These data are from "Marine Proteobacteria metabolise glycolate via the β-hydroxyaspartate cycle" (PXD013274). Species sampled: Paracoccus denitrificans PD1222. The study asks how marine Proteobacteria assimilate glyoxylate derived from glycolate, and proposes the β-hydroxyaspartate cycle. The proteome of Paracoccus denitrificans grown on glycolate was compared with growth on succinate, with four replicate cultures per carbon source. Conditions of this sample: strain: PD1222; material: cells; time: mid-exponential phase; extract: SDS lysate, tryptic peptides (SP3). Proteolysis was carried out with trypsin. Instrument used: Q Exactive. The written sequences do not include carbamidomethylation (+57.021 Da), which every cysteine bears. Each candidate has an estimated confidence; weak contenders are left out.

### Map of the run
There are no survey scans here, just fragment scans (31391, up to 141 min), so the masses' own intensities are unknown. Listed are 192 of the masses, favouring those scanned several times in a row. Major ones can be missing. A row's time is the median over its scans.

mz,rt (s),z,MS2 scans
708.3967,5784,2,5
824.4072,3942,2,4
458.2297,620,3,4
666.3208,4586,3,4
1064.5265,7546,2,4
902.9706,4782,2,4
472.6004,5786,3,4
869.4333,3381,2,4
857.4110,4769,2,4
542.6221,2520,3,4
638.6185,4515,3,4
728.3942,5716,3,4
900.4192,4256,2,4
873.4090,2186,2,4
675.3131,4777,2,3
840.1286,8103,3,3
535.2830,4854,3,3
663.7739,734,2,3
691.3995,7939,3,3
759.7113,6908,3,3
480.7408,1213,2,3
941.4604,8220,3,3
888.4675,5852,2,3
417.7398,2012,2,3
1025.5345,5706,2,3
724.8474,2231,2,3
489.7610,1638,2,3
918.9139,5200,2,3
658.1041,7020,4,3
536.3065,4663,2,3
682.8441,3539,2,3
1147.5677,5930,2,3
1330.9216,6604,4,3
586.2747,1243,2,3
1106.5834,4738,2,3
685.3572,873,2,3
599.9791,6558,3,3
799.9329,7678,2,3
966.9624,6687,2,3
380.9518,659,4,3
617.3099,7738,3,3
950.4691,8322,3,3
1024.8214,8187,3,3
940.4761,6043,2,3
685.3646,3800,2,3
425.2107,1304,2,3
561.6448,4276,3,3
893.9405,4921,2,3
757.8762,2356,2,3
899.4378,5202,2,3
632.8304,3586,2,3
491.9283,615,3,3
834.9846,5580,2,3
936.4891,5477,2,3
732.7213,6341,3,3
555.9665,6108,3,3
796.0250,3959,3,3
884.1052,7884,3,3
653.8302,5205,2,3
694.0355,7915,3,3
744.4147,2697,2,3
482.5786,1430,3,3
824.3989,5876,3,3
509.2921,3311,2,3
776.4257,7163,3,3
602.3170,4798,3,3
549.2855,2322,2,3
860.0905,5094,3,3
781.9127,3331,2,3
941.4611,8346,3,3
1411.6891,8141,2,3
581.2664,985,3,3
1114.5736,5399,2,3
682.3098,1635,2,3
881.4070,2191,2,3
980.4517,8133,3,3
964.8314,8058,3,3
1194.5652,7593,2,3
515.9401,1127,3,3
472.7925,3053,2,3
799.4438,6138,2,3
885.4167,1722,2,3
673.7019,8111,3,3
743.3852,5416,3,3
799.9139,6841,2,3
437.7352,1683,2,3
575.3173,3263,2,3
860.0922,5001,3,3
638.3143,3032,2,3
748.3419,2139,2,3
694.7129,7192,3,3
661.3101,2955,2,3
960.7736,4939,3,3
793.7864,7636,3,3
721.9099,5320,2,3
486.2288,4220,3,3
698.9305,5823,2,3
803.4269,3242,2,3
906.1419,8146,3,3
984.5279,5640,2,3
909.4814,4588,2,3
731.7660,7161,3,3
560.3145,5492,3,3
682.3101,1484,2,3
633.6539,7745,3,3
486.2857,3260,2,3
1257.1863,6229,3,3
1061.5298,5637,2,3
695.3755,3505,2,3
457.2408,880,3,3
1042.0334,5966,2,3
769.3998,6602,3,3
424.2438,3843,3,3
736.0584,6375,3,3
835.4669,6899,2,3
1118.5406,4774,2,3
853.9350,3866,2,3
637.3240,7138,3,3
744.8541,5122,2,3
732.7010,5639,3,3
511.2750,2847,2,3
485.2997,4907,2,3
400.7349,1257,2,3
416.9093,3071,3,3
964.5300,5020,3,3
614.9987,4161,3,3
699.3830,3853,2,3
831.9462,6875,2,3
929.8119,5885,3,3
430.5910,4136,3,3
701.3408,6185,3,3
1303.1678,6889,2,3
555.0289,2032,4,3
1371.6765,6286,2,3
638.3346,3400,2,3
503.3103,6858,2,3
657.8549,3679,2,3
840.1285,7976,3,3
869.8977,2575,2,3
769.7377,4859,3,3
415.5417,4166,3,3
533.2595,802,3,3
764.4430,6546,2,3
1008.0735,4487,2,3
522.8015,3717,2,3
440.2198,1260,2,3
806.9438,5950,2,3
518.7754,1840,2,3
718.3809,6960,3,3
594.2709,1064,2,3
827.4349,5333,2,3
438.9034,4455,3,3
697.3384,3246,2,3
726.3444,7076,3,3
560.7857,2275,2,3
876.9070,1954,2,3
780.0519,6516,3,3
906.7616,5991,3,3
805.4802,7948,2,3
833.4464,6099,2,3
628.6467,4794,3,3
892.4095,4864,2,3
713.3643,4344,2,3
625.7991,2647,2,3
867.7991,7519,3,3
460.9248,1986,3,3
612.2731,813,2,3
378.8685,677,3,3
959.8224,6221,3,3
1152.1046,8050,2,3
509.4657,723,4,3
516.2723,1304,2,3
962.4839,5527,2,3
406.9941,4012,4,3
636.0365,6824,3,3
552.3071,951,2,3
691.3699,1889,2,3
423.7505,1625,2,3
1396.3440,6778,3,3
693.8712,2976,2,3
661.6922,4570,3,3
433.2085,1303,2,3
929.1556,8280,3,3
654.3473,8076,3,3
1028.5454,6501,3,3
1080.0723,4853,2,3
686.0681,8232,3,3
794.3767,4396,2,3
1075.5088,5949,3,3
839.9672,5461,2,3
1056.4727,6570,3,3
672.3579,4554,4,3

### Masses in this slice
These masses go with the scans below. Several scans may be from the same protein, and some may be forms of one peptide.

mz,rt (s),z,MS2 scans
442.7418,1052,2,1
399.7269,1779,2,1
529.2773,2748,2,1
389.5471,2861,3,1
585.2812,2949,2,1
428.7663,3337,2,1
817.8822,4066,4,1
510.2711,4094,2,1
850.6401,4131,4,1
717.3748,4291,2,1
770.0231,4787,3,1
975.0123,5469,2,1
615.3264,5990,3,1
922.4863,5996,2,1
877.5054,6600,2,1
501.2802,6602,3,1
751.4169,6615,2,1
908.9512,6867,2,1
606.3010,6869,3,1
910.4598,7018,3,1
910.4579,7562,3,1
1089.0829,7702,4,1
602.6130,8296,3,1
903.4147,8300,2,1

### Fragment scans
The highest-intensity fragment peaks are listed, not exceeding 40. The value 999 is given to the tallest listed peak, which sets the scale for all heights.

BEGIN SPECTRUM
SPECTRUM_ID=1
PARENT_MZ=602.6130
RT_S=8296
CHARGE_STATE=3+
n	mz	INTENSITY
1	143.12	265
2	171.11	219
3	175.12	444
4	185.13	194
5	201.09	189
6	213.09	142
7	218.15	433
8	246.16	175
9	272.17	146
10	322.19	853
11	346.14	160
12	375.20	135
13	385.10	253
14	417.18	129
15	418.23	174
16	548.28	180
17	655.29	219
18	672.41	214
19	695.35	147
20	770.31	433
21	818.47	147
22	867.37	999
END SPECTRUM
Possible peptides:
1. LFDFTALMPDMSDFR (0.90)
Identified fragments:
  175.12 y1
  185.13 int(AL)
  213.09 int(PD)
  322.19 y2
  655.29 y5
  695.35 b6
  770.31 y6
  867.37 y7

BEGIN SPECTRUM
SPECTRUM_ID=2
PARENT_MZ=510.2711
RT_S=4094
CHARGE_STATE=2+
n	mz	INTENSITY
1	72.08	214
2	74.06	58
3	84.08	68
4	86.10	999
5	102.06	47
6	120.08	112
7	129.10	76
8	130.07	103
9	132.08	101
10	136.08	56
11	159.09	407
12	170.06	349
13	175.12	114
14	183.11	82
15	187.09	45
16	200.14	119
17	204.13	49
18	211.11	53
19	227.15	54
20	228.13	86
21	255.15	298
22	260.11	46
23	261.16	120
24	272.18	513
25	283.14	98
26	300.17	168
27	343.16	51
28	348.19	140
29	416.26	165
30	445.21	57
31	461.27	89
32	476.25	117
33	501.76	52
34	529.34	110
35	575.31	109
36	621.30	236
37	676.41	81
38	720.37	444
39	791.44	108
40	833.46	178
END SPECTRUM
Possible peptides:
1. WLVCLSGGK (0.99)
Identified fragments:
  72.08 immonium V
  84.08 immonium K-NH3
  86.10 immonium L/I
  129.10 y1-H2O
  159.09 immonium W
  204.13 y2
  260.11 int(VC)
  261.16 y3
  272.18 a2
  300.17 b2
  348.19 y4
  461.27 y5
  501.76 precursor-NH3 2+
  621.30 y6
  720.37 y7
  833.46 y8
Further peaks fit a co-eluting peptide: LNDFIALGR, 2+, precursor 509.79. Ions: y1 175.12, b2 228.13, b3 343.16, y4 416.26, y5 529.34, y6 676.41, y7 791.44

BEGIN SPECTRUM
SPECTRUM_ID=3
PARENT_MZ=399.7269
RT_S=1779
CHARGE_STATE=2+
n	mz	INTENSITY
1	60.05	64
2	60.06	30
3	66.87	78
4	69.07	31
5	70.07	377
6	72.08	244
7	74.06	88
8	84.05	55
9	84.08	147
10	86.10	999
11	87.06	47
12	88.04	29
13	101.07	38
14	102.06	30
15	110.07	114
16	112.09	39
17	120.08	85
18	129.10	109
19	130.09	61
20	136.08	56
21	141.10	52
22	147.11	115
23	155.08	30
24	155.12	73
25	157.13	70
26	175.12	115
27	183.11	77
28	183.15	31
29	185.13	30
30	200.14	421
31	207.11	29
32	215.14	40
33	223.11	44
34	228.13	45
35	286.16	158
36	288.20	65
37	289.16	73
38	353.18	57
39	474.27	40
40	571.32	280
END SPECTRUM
Possible peptides:
1. NLPGELR (0.35)
2. something else (0.65)
Identified fragments:
  70.07 immonium P
  84.05 immonium E-H2O
  86.10 immonium L/I
  87.06 a1
  102.06 immonium E
  112.09 immonium R-NH3
  155.08 int(PG)
  175.12 y1
  200.14 a2
  228.13 b2
  286.16 y5 2+
  288.20 y2
  474.27 y4
  571.32 y5

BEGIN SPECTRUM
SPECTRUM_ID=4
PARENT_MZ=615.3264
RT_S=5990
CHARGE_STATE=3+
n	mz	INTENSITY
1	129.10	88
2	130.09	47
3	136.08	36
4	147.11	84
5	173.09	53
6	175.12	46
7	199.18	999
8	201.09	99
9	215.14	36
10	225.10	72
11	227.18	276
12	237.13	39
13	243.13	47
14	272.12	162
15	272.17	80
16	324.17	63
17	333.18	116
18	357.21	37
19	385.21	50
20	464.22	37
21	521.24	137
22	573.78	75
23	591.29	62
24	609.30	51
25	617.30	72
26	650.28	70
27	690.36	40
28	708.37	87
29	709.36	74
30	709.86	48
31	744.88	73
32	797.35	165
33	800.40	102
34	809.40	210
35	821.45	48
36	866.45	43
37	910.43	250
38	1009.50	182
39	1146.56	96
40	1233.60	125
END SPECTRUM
Possible peptides:
1. LIEAALSHVIFEGMGEK (0.99)
Identified fragments:
  129.10 y1-H2O
  130.09 y1-NH3
  147.11 y1
  173.09 int(EA-CO)
  199.18 a2
  201.09 int(EA)
  215.14 int(IE-CO)
  225.10 int(SH)
  227.18 b2
  237.13 int(HV)
  243.13 int(IE)
  272.12 int(EAA)
  324.17 int(SHV)
  333.18 y3
  385.21 int(IEAA)
  464.22 y4
  521.24 y5
  573.78 y10 2+
  617.30 y11 2+
  650.28 y6
  709.36 y13 2+
  744.88 y14 2+
  797.35 y7
  800.40 y15-H2O 2+
  809.40 y15 2+
  910.43 y8
  1009.50 y9
  1146.56 y10
  1233.60 y11

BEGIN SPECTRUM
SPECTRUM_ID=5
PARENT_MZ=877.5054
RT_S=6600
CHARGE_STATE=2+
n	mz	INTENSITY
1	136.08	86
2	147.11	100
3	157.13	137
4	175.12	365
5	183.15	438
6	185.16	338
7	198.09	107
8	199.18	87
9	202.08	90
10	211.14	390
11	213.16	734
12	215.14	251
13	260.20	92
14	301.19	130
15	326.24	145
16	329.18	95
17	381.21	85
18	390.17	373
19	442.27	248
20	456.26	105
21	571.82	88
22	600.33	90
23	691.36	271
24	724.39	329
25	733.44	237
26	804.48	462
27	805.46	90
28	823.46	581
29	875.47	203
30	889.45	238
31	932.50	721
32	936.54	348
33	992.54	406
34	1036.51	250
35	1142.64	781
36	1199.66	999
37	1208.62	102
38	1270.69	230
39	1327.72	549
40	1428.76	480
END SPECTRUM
Possible peptides:
1. VLITGAGPIGAICTALAR (0.99)
Identified fragments:
  175.12 y1
  183.15 int(PI-CO)
  185.16 a2
  211.14 int(PI)
  213.16 b2
  215.14 int(IT)
  326.24 b3
  571.82 y11 2+
  600.33 y12 2+
  691.36 y6
  875.47 y8
  932.50 y9
  1142.64 y11
  1199.66 y12
  1270.69 y13
  1327.72 y14
  1428.76 y15

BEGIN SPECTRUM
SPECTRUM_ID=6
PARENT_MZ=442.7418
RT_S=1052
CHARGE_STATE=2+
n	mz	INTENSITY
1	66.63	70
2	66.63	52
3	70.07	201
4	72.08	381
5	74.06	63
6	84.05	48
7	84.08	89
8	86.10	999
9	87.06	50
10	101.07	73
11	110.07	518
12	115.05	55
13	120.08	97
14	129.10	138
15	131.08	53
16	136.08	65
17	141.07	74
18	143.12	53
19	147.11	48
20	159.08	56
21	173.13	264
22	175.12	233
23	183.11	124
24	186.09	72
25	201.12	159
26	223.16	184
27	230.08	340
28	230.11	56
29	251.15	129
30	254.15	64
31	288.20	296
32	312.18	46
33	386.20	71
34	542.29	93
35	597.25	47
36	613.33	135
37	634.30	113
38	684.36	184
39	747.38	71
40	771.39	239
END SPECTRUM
Possible peptides:
1. ISAAVMHR (0.99)
Identified fragments:
  72.08 immonium V
  86.10 immonium L/I
  110.07 immonium H
  131.08 int(SA-CO)
  141.07 int(SA-H2O)
  159.08 int(SA)
  173.13 a2
  175.12 y1
  183.11 b2-H2O
  201.12 b2
  230.11 int(SAA)
  254.15 b3-H2O
  312.18 y2
  386.20 y7 2+
  542.29 y4
  613.33 y5
  684.36 y6
  771.39 y7

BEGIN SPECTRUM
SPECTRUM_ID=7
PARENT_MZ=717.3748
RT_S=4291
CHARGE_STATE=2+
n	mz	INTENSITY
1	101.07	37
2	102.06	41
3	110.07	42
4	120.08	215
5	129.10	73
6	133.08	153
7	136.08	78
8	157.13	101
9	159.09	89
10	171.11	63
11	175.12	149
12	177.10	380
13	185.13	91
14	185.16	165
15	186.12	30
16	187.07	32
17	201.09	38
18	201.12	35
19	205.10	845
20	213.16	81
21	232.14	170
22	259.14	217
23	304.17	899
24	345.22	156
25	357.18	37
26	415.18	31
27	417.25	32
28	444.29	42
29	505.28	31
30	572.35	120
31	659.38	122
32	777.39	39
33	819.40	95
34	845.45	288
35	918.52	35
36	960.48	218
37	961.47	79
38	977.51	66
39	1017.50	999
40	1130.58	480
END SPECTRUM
Possible peptides:
1. GFVLGDEGSGAVLGR (0.99)
Identified fragments:
  102.06 immonium E
  120.08 immonium F
  171.11 int(LG)
  175.12 y1
  177.10 a2
  185.16 int(VL-CO)
  187.07 int(EG)
  205.10 b2
  213.16 int(VL)
  232.14 y2
  304.17 b3
  345.22 y3
  415.18 int(LGDE)
  417.25 b4
  444.29 y4
  572.35 y6
  659.38 y7
  845.45 y9
  960.48 y10
  1017.50 y11
  1130.58 y12

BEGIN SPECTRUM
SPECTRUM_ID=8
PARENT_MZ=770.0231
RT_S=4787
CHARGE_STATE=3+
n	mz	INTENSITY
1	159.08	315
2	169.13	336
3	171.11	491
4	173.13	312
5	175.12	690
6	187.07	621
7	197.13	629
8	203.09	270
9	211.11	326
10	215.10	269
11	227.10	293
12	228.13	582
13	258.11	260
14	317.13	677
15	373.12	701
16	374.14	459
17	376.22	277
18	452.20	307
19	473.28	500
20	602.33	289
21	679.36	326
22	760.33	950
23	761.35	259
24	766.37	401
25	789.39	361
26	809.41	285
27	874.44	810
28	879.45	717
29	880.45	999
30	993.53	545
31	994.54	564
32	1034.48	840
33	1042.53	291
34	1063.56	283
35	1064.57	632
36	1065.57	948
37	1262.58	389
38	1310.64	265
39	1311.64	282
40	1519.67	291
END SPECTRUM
Possible peptides:
1. AMNYPVIPCDLCGSQEGLQR (0.90)
Identified fragments:
  175.12 y1
  203.09 b2
  317.13 b3
  373.12 int(PCD)
  473.28 y4
  602.33 y5
  760.33 y13 2+
  789.39 b7
  874.44 y8
  1034.48 y9
  1262.58 y11
  1519.67 y13

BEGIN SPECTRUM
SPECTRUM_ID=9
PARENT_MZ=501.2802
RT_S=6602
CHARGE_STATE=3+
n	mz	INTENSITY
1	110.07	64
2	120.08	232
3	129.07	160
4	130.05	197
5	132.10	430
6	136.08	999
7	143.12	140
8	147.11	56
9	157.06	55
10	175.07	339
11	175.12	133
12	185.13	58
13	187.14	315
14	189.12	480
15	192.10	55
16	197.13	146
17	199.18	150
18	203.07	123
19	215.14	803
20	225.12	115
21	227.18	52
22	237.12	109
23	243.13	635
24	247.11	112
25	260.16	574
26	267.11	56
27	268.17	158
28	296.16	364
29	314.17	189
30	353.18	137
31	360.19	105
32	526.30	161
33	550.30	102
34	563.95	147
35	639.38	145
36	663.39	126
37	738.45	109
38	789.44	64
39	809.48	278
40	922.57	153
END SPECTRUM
Possible peptides:
1. DSYTLLAVLHELK (0.99)
Identified fragments:
  110.07 immonium H
  136.08 immonium Y
  147.11 y1
  175.07 a2
  203.07 b2
  526.30 y4
  639.38 y5
  738.45 y6
  809.48 y7
  922.57 y8

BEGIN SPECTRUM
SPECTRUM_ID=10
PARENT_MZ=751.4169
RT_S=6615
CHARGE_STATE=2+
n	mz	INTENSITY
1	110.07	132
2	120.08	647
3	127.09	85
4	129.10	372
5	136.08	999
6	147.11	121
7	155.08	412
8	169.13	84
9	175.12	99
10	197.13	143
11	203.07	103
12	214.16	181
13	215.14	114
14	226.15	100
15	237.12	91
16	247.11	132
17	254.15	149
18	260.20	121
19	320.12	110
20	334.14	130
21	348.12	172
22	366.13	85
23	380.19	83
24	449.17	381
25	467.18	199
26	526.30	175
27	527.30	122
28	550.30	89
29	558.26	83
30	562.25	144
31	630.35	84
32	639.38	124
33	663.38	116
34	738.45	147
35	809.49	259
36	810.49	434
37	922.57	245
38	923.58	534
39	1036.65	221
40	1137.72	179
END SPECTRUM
Same neutral mass as scan 9, at another charge and at about the same time. Recurring here: that scan's b2, y1, y4, y5, y6, y7 and y8.
Possible peptides:
1. DSYTLLAVLHELK (0.99)
Identified fragments:
  110.07 immonium H
  129.10 y1-H2O
  136.08 immonium Y
  147.11 y1
  197.13 int(TL-H2O)
  203.07 b2
  215.14 int(TL)
  260.20 y2
  348.12 b3-H2O
  366.13 b3
  380.19 int(LHE)
  449.17 b4-H2O
  467.18 b4
  526.30 y4
  562.25 b5-H2O
  639.38 y5
  738.45 y6
  809.49 y7
  922.57 y8

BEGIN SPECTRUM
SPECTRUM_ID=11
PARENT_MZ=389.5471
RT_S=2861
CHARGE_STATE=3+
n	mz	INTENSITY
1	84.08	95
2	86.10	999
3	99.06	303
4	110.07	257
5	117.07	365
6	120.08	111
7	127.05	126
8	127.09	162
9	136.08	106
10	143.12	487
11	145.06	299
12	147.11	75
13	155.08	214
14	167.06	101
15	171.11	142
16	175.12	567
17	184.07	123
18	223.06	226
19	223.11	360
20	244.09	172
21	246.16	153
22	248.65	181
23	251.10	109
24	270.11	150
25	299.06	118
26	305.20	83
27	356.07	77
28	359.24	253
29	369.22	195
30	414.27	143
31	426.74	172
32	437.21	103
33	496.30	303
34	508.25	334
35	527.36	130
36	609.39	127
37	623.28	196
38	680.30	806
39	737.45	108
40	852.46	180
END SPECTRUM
Possible peptides:
1. GSGLDGALHLAR (0.99)
Identified fragments:
  86.10 immonium L/I
  110.07 immonium H
  117.07 a2
  127.05 b2-H2O
  143.12 int(GL-CO)
  145.06 b2
  171.11 int(GL)
  175.12 y1
  184.07 b3-H2O
  244.09 int(DGA)
  246.16 y2
  248.65 y4 2+
  305.20 y5 2+
  359.24 y3
  369.22 y7 2+
  426.74 y8 2+
  496.30 y4
  609.39 y5
  852.46 y8

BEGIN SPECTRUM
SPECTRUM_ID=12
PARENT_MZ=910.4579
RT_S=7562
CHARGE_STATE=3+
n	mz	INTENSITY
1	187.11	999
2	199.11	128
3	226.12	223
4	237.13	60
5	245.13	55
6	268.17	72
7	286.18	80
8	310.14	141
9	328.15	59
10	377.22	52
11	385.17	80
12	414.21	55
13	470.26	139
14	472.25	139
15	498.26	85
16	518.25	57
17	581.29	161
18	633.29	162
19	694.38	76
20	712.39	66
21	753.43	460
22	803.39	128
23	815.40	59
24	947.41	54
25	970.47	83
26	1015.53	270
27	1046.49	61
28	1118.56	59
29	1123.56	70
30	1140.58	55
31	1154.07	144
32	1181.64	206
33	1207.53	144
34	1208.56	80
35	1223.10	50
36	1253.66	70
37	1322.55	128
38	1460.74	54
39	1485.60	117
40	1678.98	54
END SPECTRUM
Possible peptides:
1. PTEGLTIEEIGLMLGGAHGMEVAHVPA (0.90)
Identified fragments:
  187.11 y2
  199.11 b2
  237.13 int(HV)
  245.13 int(LM)
  268.17 y3-H2O
  286.18 y3
  310.14 b3-H2O
  328.15 b3
  385.17 b4
  470.26 a5
  498.26 b5
  581.29 b6-H2O
  694.38 b7-H2O
  712.39 b7
  970.47 b9
  1118.56 b22 2+
  1140.58 b11
  1154.07 b23 2+
  1253.66 b12

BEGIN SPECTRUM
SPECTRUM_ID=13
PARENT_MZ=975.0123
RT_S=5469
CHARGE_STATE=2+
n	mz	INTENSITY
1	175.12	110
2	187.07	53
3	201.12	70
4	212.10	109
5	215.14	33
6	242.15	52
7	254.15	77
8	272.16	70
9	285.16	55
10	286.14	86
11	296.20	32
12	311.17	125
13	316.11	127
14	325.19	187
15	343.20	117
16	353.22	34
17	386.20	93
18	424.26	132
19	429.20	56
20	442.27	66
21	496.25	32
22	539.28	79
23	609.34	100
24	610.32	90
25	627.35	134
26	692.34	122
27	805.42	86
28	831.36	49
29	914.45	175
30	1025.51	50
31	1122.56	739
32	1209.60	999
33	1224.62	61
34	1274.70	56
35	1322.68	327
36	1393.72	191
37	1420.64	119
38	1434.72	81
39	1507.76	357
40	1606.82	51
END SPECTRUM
Possible peptides:
1. AGITVNAIAP(ox)GYIGTEMVR (0.98)
Identified fragments:
  175.12 y1
  201.12 int(TV)
  215.14 int(IT)
  242.15 b3
  254.15 int(GIT-H2O)
  272.16 int(GIT)
  285.16 int(VNA)
  325.19 b4-H2O
  343.20 b4
  386.20 int(TVNA)
  424.26 b5-H2O
  442.27 b5
  539.28 b6-NH3
  609.34 b7-H2O
  610.32 b7-NH3
  627.35 b7
  692.34 y6
  805.42 y7
  1025.51 y9
  1209.60 y11
  1322.68 y12
  1393.72 y13
  1507.76 y14
  1606.82 y15

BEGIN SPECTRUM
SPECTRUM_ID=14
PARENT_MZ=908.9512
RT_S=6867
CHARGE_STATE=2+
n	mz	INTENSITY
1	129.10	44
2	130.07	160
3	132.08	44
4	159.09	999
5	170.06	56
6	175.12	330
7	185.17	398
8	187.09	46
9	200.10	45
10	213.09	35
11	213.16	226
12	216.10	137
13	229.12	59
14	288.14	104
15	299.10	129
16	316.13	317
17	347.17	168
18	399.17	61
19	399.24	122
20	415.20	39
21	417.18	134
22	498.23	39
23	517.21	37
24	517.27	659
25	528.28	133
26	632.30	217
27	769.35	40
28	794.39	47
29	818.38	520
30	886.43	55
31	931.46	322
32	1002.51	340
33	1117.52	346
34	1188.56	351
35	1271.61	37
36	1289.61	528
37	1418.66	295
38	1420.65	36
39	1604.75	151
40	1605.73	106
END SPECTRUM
Possible peptides:
1. LVWETADAIWDGLGDR (0.99)
Identified fragments:
  159.09 immonium W
  175.12 y1
  185.17 a2
  213.16 b2
  288.14 int(WE-CO)
  316.13 int(WE)
  347.17 y3
  399.17 int(WET-H2O)
  399.24 b3
  415.20 int(VWE)
  417.18 int(WET)
  517.27 y5
  528.28 b4
  632.30 y6
  818.38 y7
  886.43 b8
  931.46 y8
  1002.51 y9
  1117.52 y10
  1188.56 y11
  1271.61 y12-H2O
  1289.61 y12
  1418.66 y13
  1604.75 y14

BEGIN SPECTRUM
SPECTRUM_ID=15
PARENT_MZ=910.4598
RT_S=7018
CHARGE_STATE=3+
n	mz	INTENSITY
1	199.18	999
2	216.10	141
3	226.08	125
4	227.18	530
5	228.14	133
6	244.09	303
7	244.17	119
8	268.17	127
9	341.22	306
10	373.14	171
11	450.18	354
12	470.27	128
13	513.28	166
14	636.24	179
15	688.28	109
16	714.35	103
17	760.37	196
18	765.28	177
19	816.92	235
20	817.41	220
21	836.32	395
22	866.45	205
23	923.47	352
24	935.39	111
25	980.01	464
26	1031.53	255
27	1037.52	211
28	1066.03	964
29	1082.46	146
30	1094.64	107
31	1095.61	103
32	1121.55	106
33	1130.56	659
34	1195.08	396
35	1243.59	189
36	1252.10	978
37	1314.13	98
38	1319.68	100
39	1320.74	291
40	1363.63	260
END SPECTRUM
Possible peptides:
1. LLNEEGDLNVLRPLAFVAEADCDR (0.99)
Identified fragments:
  199.18 a2
  216.10 int(NE-CO)
  226.08 int(NE-H2O)
  227.18 b2
  228.14 int(LN)
  244.09 int(NE)
  341.22 b3
  373.14 int(NEE)
  450.18 y3
  470.27 b4
  636.24 y5
  760.37 y13 2+
  765.28 y6
  816.92 y14 2+
  836.32 y7
  866.45 y15 2+
  923.47 y16 2+
  935.39 y8
  980.01 y17 2+
  1037.52 y18 2+
  1066.03 y19 2+
  1082.46 y9
  1121.55 y20-H2O 2+
  1130.56 y20 2+
  1195.08 y21 2+
  1243.59 y22-NH3 2+
  1252.10 y22 2+
  1363.63 y12

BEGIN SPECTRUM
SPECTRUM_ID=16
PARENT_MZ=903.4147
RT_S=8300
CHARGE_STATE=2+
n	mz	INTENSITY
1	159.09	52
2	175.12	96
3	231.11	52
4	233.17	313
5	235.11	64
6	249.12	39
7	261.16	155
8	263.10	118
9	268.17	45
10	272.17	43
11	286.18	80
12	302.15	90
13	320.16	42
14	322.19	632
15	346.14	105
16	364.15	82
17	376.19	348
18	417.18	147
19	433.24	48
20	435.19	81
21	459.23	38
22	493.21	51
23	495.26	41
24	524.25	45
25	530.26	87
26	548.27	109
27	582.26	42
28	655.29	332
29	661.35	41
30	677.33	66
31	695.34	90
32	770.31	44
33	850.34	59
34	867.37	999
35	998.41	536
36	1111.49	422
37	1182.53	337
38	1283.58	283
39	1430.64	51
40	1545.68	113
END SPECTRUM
The same neutral mass as scan 1, at another charge and at about the same time. Shared peaks include that scan's b6, y1, y2, y5, y6 and y7.
Possible peptides:
1. LFDFTALMPDMSDFR (0.99)
Identified fragments:
  175.12 y1
  231.11 int(FT-H2O)
  233.17 a2
  235.11 int(FD-CO)
  249.12 int(FT)
  261.16 b2
  263.10 int(FD)
  268.17 int(TAL-H2O)
  286.18 int(TAL)
  302.15 int(FTA-H2O)
  320.16 int(FTA)
  322.19 y2
  346.14 int(DFT-H2O)
  364.15 int(DFT)
  376.19 b3
  433.24 int(FTAL)
  435.19 int(DFTA)
  524.25 y4
  655.29 y5
  677.33 b6-H2O
  695.34 b6
  770.31 y6
  850.34 y7-NH3
  867.37 y7
  998.41 y8
  1111.49 y9
  1182.53 y10
  1283.58 y11
  1430.64 y12
  1545.68 y13

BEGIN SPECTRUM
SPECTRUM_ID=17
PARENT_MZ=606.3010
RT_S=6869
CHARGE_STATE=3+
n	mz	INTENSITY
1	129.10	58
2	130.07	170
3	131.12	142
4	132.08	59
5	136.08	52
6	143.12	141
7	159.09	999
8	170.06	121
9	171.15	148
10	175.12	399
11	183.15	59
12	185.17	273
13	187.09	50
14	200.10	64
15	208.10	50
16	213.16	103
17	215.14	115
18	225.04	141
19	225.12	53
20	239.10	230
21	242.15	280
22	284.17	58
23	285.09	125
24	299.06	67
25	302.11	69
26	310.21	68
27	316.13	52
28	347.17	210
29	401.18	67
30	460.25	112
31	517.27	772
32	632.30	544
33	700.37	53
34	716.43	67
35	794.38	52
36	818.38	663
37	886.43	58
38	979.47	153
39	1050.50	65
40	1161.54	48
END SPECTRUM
The same neutral mass as scan 14, at another charge and at about the same time. The peaks in common include that scan's b2, b8, y1, y3, y5, y6 and y7.
Possible peptides:
1. LVWETADAIWDGLGDR (0.99)
Identified fragments:
  159.09 immonium W
  175.12 y1
  185.17 a2
  213.16 b2
  302.11 int(WD)
  316.13 int(WE)
  347.17 y3
  401.18 y7-NH3 2+
  460.25 y4
  517.27 y5
  632.30 y6
  700.37 b6
  818.38 y7
  886.43 b8

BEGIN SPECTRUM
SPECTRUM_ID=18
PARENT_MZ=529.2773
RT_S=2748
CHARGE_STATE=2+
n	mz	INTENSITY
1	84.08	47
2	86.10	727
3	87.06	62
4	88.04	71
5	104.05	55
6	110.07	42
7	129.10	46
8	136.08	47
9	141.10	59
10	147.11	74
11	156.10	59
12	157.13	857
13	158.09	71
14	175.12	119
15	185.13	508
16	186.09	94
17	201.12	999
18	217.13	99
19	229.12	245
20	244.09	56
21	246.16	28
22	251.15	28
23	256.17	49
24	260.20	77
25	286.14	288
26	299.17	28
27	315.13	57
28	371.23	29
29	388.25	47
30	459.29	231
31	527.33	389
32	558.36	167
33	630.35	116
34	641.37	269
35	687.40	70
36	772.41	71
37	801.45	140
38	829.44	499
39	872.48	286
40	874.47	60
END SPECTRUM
Possible peptides:
1. DIGMNPALAR (0.99)
Identified fragments:
  86.10 immonium L/I
  87.06 immonium N
  88.04 a1
  104.05 immonium M
  158.09 y1-NH3
  175.12 y1
  201.12 a2
  229.12 b2
  246.16 y2
  286.14 b3
  527.33 y5
  641.37 y6
  772.41 y7
  829.44 y8
Further peaks fit a co-eluting peptide: ALANEVAQLK, 2+, precursor 528.81. Ions: y1 147.11, b2 185.13, b3 256.17, y2 260.20, y3 388.25, y4 459.29, y5 558.36, y6 687.40, y7 801.45, y8 872.48

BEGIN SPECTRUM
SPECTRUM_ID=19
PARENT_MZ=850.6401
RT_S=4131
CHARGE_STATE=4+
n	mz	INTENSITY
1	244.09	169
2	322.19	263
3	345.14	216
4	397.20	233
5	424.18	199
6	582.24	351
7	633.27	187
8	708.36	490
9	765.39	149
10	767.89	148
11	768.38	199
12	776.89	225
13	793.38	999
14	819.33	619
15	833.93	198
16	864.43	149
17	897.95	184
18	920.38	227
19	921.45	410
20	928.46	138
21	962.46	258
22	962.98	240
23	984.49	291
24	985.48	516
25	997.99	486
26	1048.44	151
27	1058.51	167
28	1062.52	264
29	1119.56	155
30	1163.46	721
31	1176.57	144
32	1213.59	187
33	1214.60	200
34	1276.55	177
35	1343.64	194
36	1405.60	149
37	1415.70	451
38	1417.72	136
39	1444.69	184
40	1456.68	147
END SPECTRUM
Possible peptides:
1. MRDETGETQDLEAEEIHPLFHGAPGSTEFR (0.90)
Identified fragments:
  244.09 int(QD)
  322.19 y2
  345.14 int(TQD)
  397.20 y7 2+
  582.24 b10 2+
  633.27 b5
  708.36 y13 2+
  767.89 y14-H2O 2+
  768.38 y14-NH3 2+
  776.89 y14 2+
  793.38 y7
  819.33 b7
  864.43 y8
  897.95 y16 2+
  920.38 b8
  921.45 y9
  962.46 y17 2+
  997.99 y18 2+
  1048.44 b9
  1058.51 y10
  1062.52 y19 2+
  1163.46 b10
  1176.57 y21 2+
  1276.55 b11
  1405.60 b12
  1415.70 y13

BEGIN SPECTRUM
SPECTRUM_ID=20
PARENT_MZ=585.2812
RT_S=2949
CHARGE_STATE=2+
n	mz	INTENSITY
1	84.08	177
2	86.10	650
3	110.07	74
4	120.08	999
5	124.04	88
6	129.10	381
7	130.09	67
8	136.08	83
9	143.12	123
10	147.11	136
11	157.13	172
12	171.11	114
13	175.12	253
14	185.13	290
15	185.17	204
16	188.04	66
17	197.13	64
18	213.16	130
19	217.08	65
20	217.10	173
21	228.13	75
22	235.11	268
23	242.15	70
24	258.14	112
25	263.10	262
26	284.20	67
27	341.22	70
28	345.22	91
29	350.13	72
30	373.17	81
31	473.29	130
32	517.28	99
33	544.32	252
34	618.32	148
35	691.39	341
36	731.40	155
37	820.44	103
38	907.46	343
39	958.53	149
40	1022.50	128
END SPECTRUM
Possible peptides:
1. FDSEFAQAVR (0.99)
Identified fragments:
  120.08 immonium F
  143.12 int(AV-CO)
  171.11 int(AV)
  175.12 y1
  217.08 int(SE)
  235.11 a2
  263.10 b2
  345.22 y3
  350.13 b3
  473.29 y4
  544.32 y5
  691.39 y6
  820.44 y7
  907.46 y8
  1022.50 y9
Further peaks fit a co-eluting peptide: LVAGVLTPSTGR, 2+, precursor 585.85. Ions: b2 213.16, b3 284.20, b4 341.22, y5 517.28, y6 618.32, y7 731.40, y10 958.53

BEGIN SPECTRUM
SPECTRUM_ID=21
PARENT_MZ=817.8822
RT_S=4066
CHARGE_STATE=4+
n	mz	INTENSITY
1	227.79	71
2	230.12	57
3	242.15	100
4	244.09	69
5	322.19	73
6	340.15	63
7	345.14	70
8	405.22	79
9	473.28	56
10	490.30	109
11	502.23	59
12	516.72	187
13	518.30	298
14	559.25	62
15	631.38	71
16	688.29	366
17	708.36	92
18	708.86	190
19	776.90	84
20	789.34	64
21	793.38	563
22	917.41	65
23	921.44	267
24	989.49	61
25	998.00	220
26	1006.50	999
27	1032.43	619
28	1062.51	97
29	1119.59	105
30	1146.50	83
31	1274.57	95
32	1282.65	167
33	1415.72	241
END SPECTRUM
Against scan 19, the neutral mass is about 131.03 Da lighter. The peaks in common include that scan's y2, y7, y9, y13, y13 2+, y14 2+, y18 2+ and y19 2+. Moved by the same mass: that scan's b5 to 502.23 (b4 here), b7 to 688.29 (b6 here), b8 to 789.34 (b7 here), b9 to 917.41 (b8 here), b10 to 1032.43 (b9 here).
Possible peptides:
1. RDETGETQDLEAEEIHPLFHGAPGSTEFR (0.90)
Identified fragments:
  230.12 int(TQ)
  244.09 int(QD)
  322.19 y2
  340.15 y6-NH3 2+
  345.14 int(TQD)
  502.23 b4
  516.72 b9 2+
  559.25 b5
  688.29 b6
  708.36 y13 2+
  776.90 y14 2+
  789.34 b7
  793.38 y7
  917.41 b8
  921.44 y9
  989.49 y18-NH3 2+
  998.00 y18 2+
  1032.43 b9
  1062.51 y19 2+
  1274.57 b11
  1415.72 y13

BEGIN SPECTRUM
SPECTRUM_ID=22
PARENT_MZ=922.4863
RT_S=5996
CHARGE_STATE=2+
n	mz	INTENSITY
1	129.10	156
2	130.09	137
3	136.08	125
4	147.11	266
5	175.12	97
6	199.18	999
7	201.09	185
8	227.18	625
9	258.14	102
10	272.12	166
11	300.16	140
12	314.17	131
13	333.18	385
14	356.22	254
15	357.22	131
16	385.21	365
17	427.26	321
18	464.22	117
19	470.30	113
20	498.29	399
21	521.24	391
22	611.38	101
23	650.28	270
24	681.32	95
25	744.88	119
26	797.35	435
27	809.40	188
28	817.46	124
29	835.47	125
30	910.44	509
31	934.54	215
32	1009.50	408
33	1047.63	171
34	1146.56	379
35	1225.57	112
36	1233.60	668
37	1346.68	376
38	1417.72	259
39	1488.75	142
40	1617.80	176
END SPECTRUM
Same neutral mass as scan 4, in a different charge state and at about the same time. Recurring here: scan 4's y6, y7, y8, y9, y10, y11, y14 2+ and y15 2+.
Possible peptides:
1. LIEAALSHVIFEGMGEK (0.99)
Identified fragments:
  129.10 y1-H2O
  130.09 y1-NH3
  147.11 y1
  199.18 a2
  201.09 int(EA)
  227.18 b2
  258.14 y2-H2O
  272.12 int(EAA)
  314.17 int(IEA)
  333.18 y3
  356.22 b3
  385.21 int(IEAA)
  427.26 b4
  464.22 y4
  470.30 a5
  498.29 b5
  521.24 y5
  611.38 b6
  650.28 y6
  744.88 y14 2+
  797.35 y7
  809.40 y15 2+
  817.46 b8-H2O
  835.47 b8
  910.44 y8
  934.54 b9
  1009.50 y9
  1047.63 b10
  1146.56 y10
  1233.60 y11
  1346.68 y12
  1417.72 y13
  1488.75 y14
  1617.80 y15

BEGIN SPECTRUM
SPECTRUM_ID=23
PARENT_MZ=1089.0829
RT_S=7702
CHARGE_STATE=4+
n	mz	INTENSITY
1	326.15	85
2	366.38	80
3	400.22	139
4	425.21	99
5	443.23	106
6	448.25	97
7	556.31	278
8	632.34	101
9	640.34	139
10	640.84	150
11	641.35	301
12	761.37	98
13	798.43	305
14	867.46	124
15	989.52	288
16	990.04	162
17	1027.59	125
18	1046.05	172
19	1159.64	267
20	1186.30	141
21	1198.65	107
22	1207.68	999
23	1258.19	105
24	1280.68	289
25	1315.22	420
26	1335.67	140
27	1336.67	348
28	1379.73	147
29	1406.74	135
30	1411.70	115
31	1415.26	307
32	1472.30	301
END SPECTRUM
Possible peptides:
1. LSAQGVEISPANLMIAENTPLILPLHQDLDKLREEAAGASK (0.90)
Identified fragments:
  400.22 b4
  556.31 b6
  798.43 b8
  867.46 b9-H2O
  989.52 y18 2+
  1046.05 y19 2+
  1159.64 y11
  1198.65 y22-H2O 2+
  1207.68 y22 2+
  1258.19 y23 2+
  1280.68 b13
  1315.22 y24 2+
  1379.73 y25 2+
  1406.74 y26-NH3 2+
  1411.70 b14
  1415.26 y26 2+

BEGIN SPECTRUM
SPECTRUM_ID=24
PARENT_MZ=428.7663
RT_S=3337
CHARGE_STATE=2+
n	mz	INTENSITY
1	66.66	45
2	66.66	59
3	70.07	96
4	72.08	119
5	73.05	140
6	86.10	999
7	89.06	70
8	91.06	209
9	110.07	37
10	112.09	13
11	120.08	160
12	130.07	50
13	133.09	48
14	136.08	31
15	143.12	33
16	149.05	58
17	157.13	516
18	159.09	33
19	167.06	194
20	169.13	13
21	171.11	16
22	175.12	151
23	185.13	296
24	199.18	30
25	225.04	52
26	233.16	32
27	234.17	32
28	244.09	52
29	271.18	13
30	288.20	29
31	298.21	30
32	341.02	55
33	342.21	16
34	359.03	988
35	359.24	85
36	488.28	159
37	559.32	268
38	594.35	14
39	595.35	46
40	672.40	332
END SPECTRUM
Possible peptides:
1. ALLAEALR (0.99)
Identified fragments:
  86.10 immonium L/I
  112.09 immonium R-NH3
  157.13 a2
  175.12 y1
  185.13 b2
  271.18 y2-NH3
  288.20 y2
  298.21 b3
  342.21 y3-NH3
  359.24 y3
  488.28 y4
  559.32 y5
  672.40 y6

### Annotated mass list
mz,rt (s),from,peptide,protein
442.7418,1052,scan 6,ISAAVMHR,RpsU-divergently transcribed protein (A1B4B6)
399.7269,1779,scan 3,NLPGELR (only a guess),"RpsU-divergently transcribed protein (A1B4B6), if the peptide is right"
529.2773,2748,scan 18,DIGMNPALAR,RpsU-divergently transcribed protein (A1B4B6)
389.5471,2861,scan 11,GSGLDGALHLAR,"ATPase, BadF/BadG/BcrA/BcrD type (A1B4W7)"
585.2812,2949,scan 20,FDSEFAQAVR,"Alcohol dehydrogenase, zinc-binding domain protein (A1BC79)"
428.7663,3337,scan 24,ALLAEALR,"ATPase, BadF/BadG/BcrA/BcrD type (A1B4W7)"
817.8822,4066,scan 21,RDETGETQDLEAEEIHPLFHGAPGSTEFR,ttcA
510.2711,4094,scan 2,WLVCLSGGK,ttcA
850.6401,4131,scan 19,MRDETGETQDLEAEEIHPLFHGAPGSTEFR,ttcA
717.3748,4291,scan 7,GFVLGDEGSGAVLGR,"ATPase, BadF/BadG/BcrA/BcrD type (A1B4W7)"
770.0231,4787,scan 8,AMNYPVIPCDLCGSQEGLQR,ttcA
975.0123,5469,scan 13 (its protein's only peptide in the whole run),AGITVNAIAP(ox)GYIGTEMVR,phbB (rests on one peptide)
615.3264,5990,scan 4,LIEAALSHVIFEGMGEK,RpsU-divergently transcribed protein (A1B4B6)
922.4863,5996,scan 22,LIEAALSHVIFEGMGEK,RpsU-divergently transcribed protein (A1B4B6)
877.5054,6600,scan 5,VLITGAGPIGAICTALAR,"Alcohol dehydrogenase, zinc-binding domain protein (A1BC79)"
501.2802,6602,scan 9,DSYTLLAVLHELK,ttcA
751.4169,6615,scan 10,DSYTLLAVLHELK,ttcA
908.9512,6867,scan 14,LVWETADAIWDGLGDR,RpsU-divergently transcribed protein (A1B4B6)
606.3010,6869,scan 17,LVWETADAIWDGLGDR,RpsU-divergently transcribed protein (A1B4B6)
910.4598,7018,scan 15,LLNEEGDLNVLRPLAFVAEADCDR,ttcA
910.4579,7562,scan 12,PTEGLTIEEIGLMLGGAHGMEVAHVPA,-
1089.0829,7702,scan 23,LSAQGVEISPANLMIAENTPLILPLHQDLDKLREEAAGASK,-
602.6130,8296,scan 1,LFDFTALMPDMSDFR,ttcA
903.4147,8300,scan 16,LFDFTALMPDMSDFR,ttcA

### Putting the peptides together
- Scans 1, 2, 8, 9, 10, 15, 16, 19 and 21: 7 peptides of tRNA-cytidine(32) 2-sulfurtransferase (ttcA, A1B0E2). These scans cover residues 1-30, 56-77, 189-212, 216-235 and 273-287 of its 297 residues.
- Scans 4, 6, 14, 17, 18 and 22: 4 peptides of RpsU-divergently transcribed protein (Pden_2268, A1B4B6). These scans cover residues 8-24, 32-41, 80-87 and 115-130 of its 228 residues. Scan 3 may belong here too.
- Scans 5 and 20: 2 peptides of Alcohol dehydrogenase, zinc-binding domain protein (Pden_5063, A1BC79). These scans cover residues 174-191 and 294-303 of its 347 residues.
- Scans 7, 11 and 24: 3 peptides of ATPase, BadF/BadG/BcrA/BcrD type (Pden_2474, A1B4W7). These scans cover residues 138-160 and 263-274 of its 277 residues.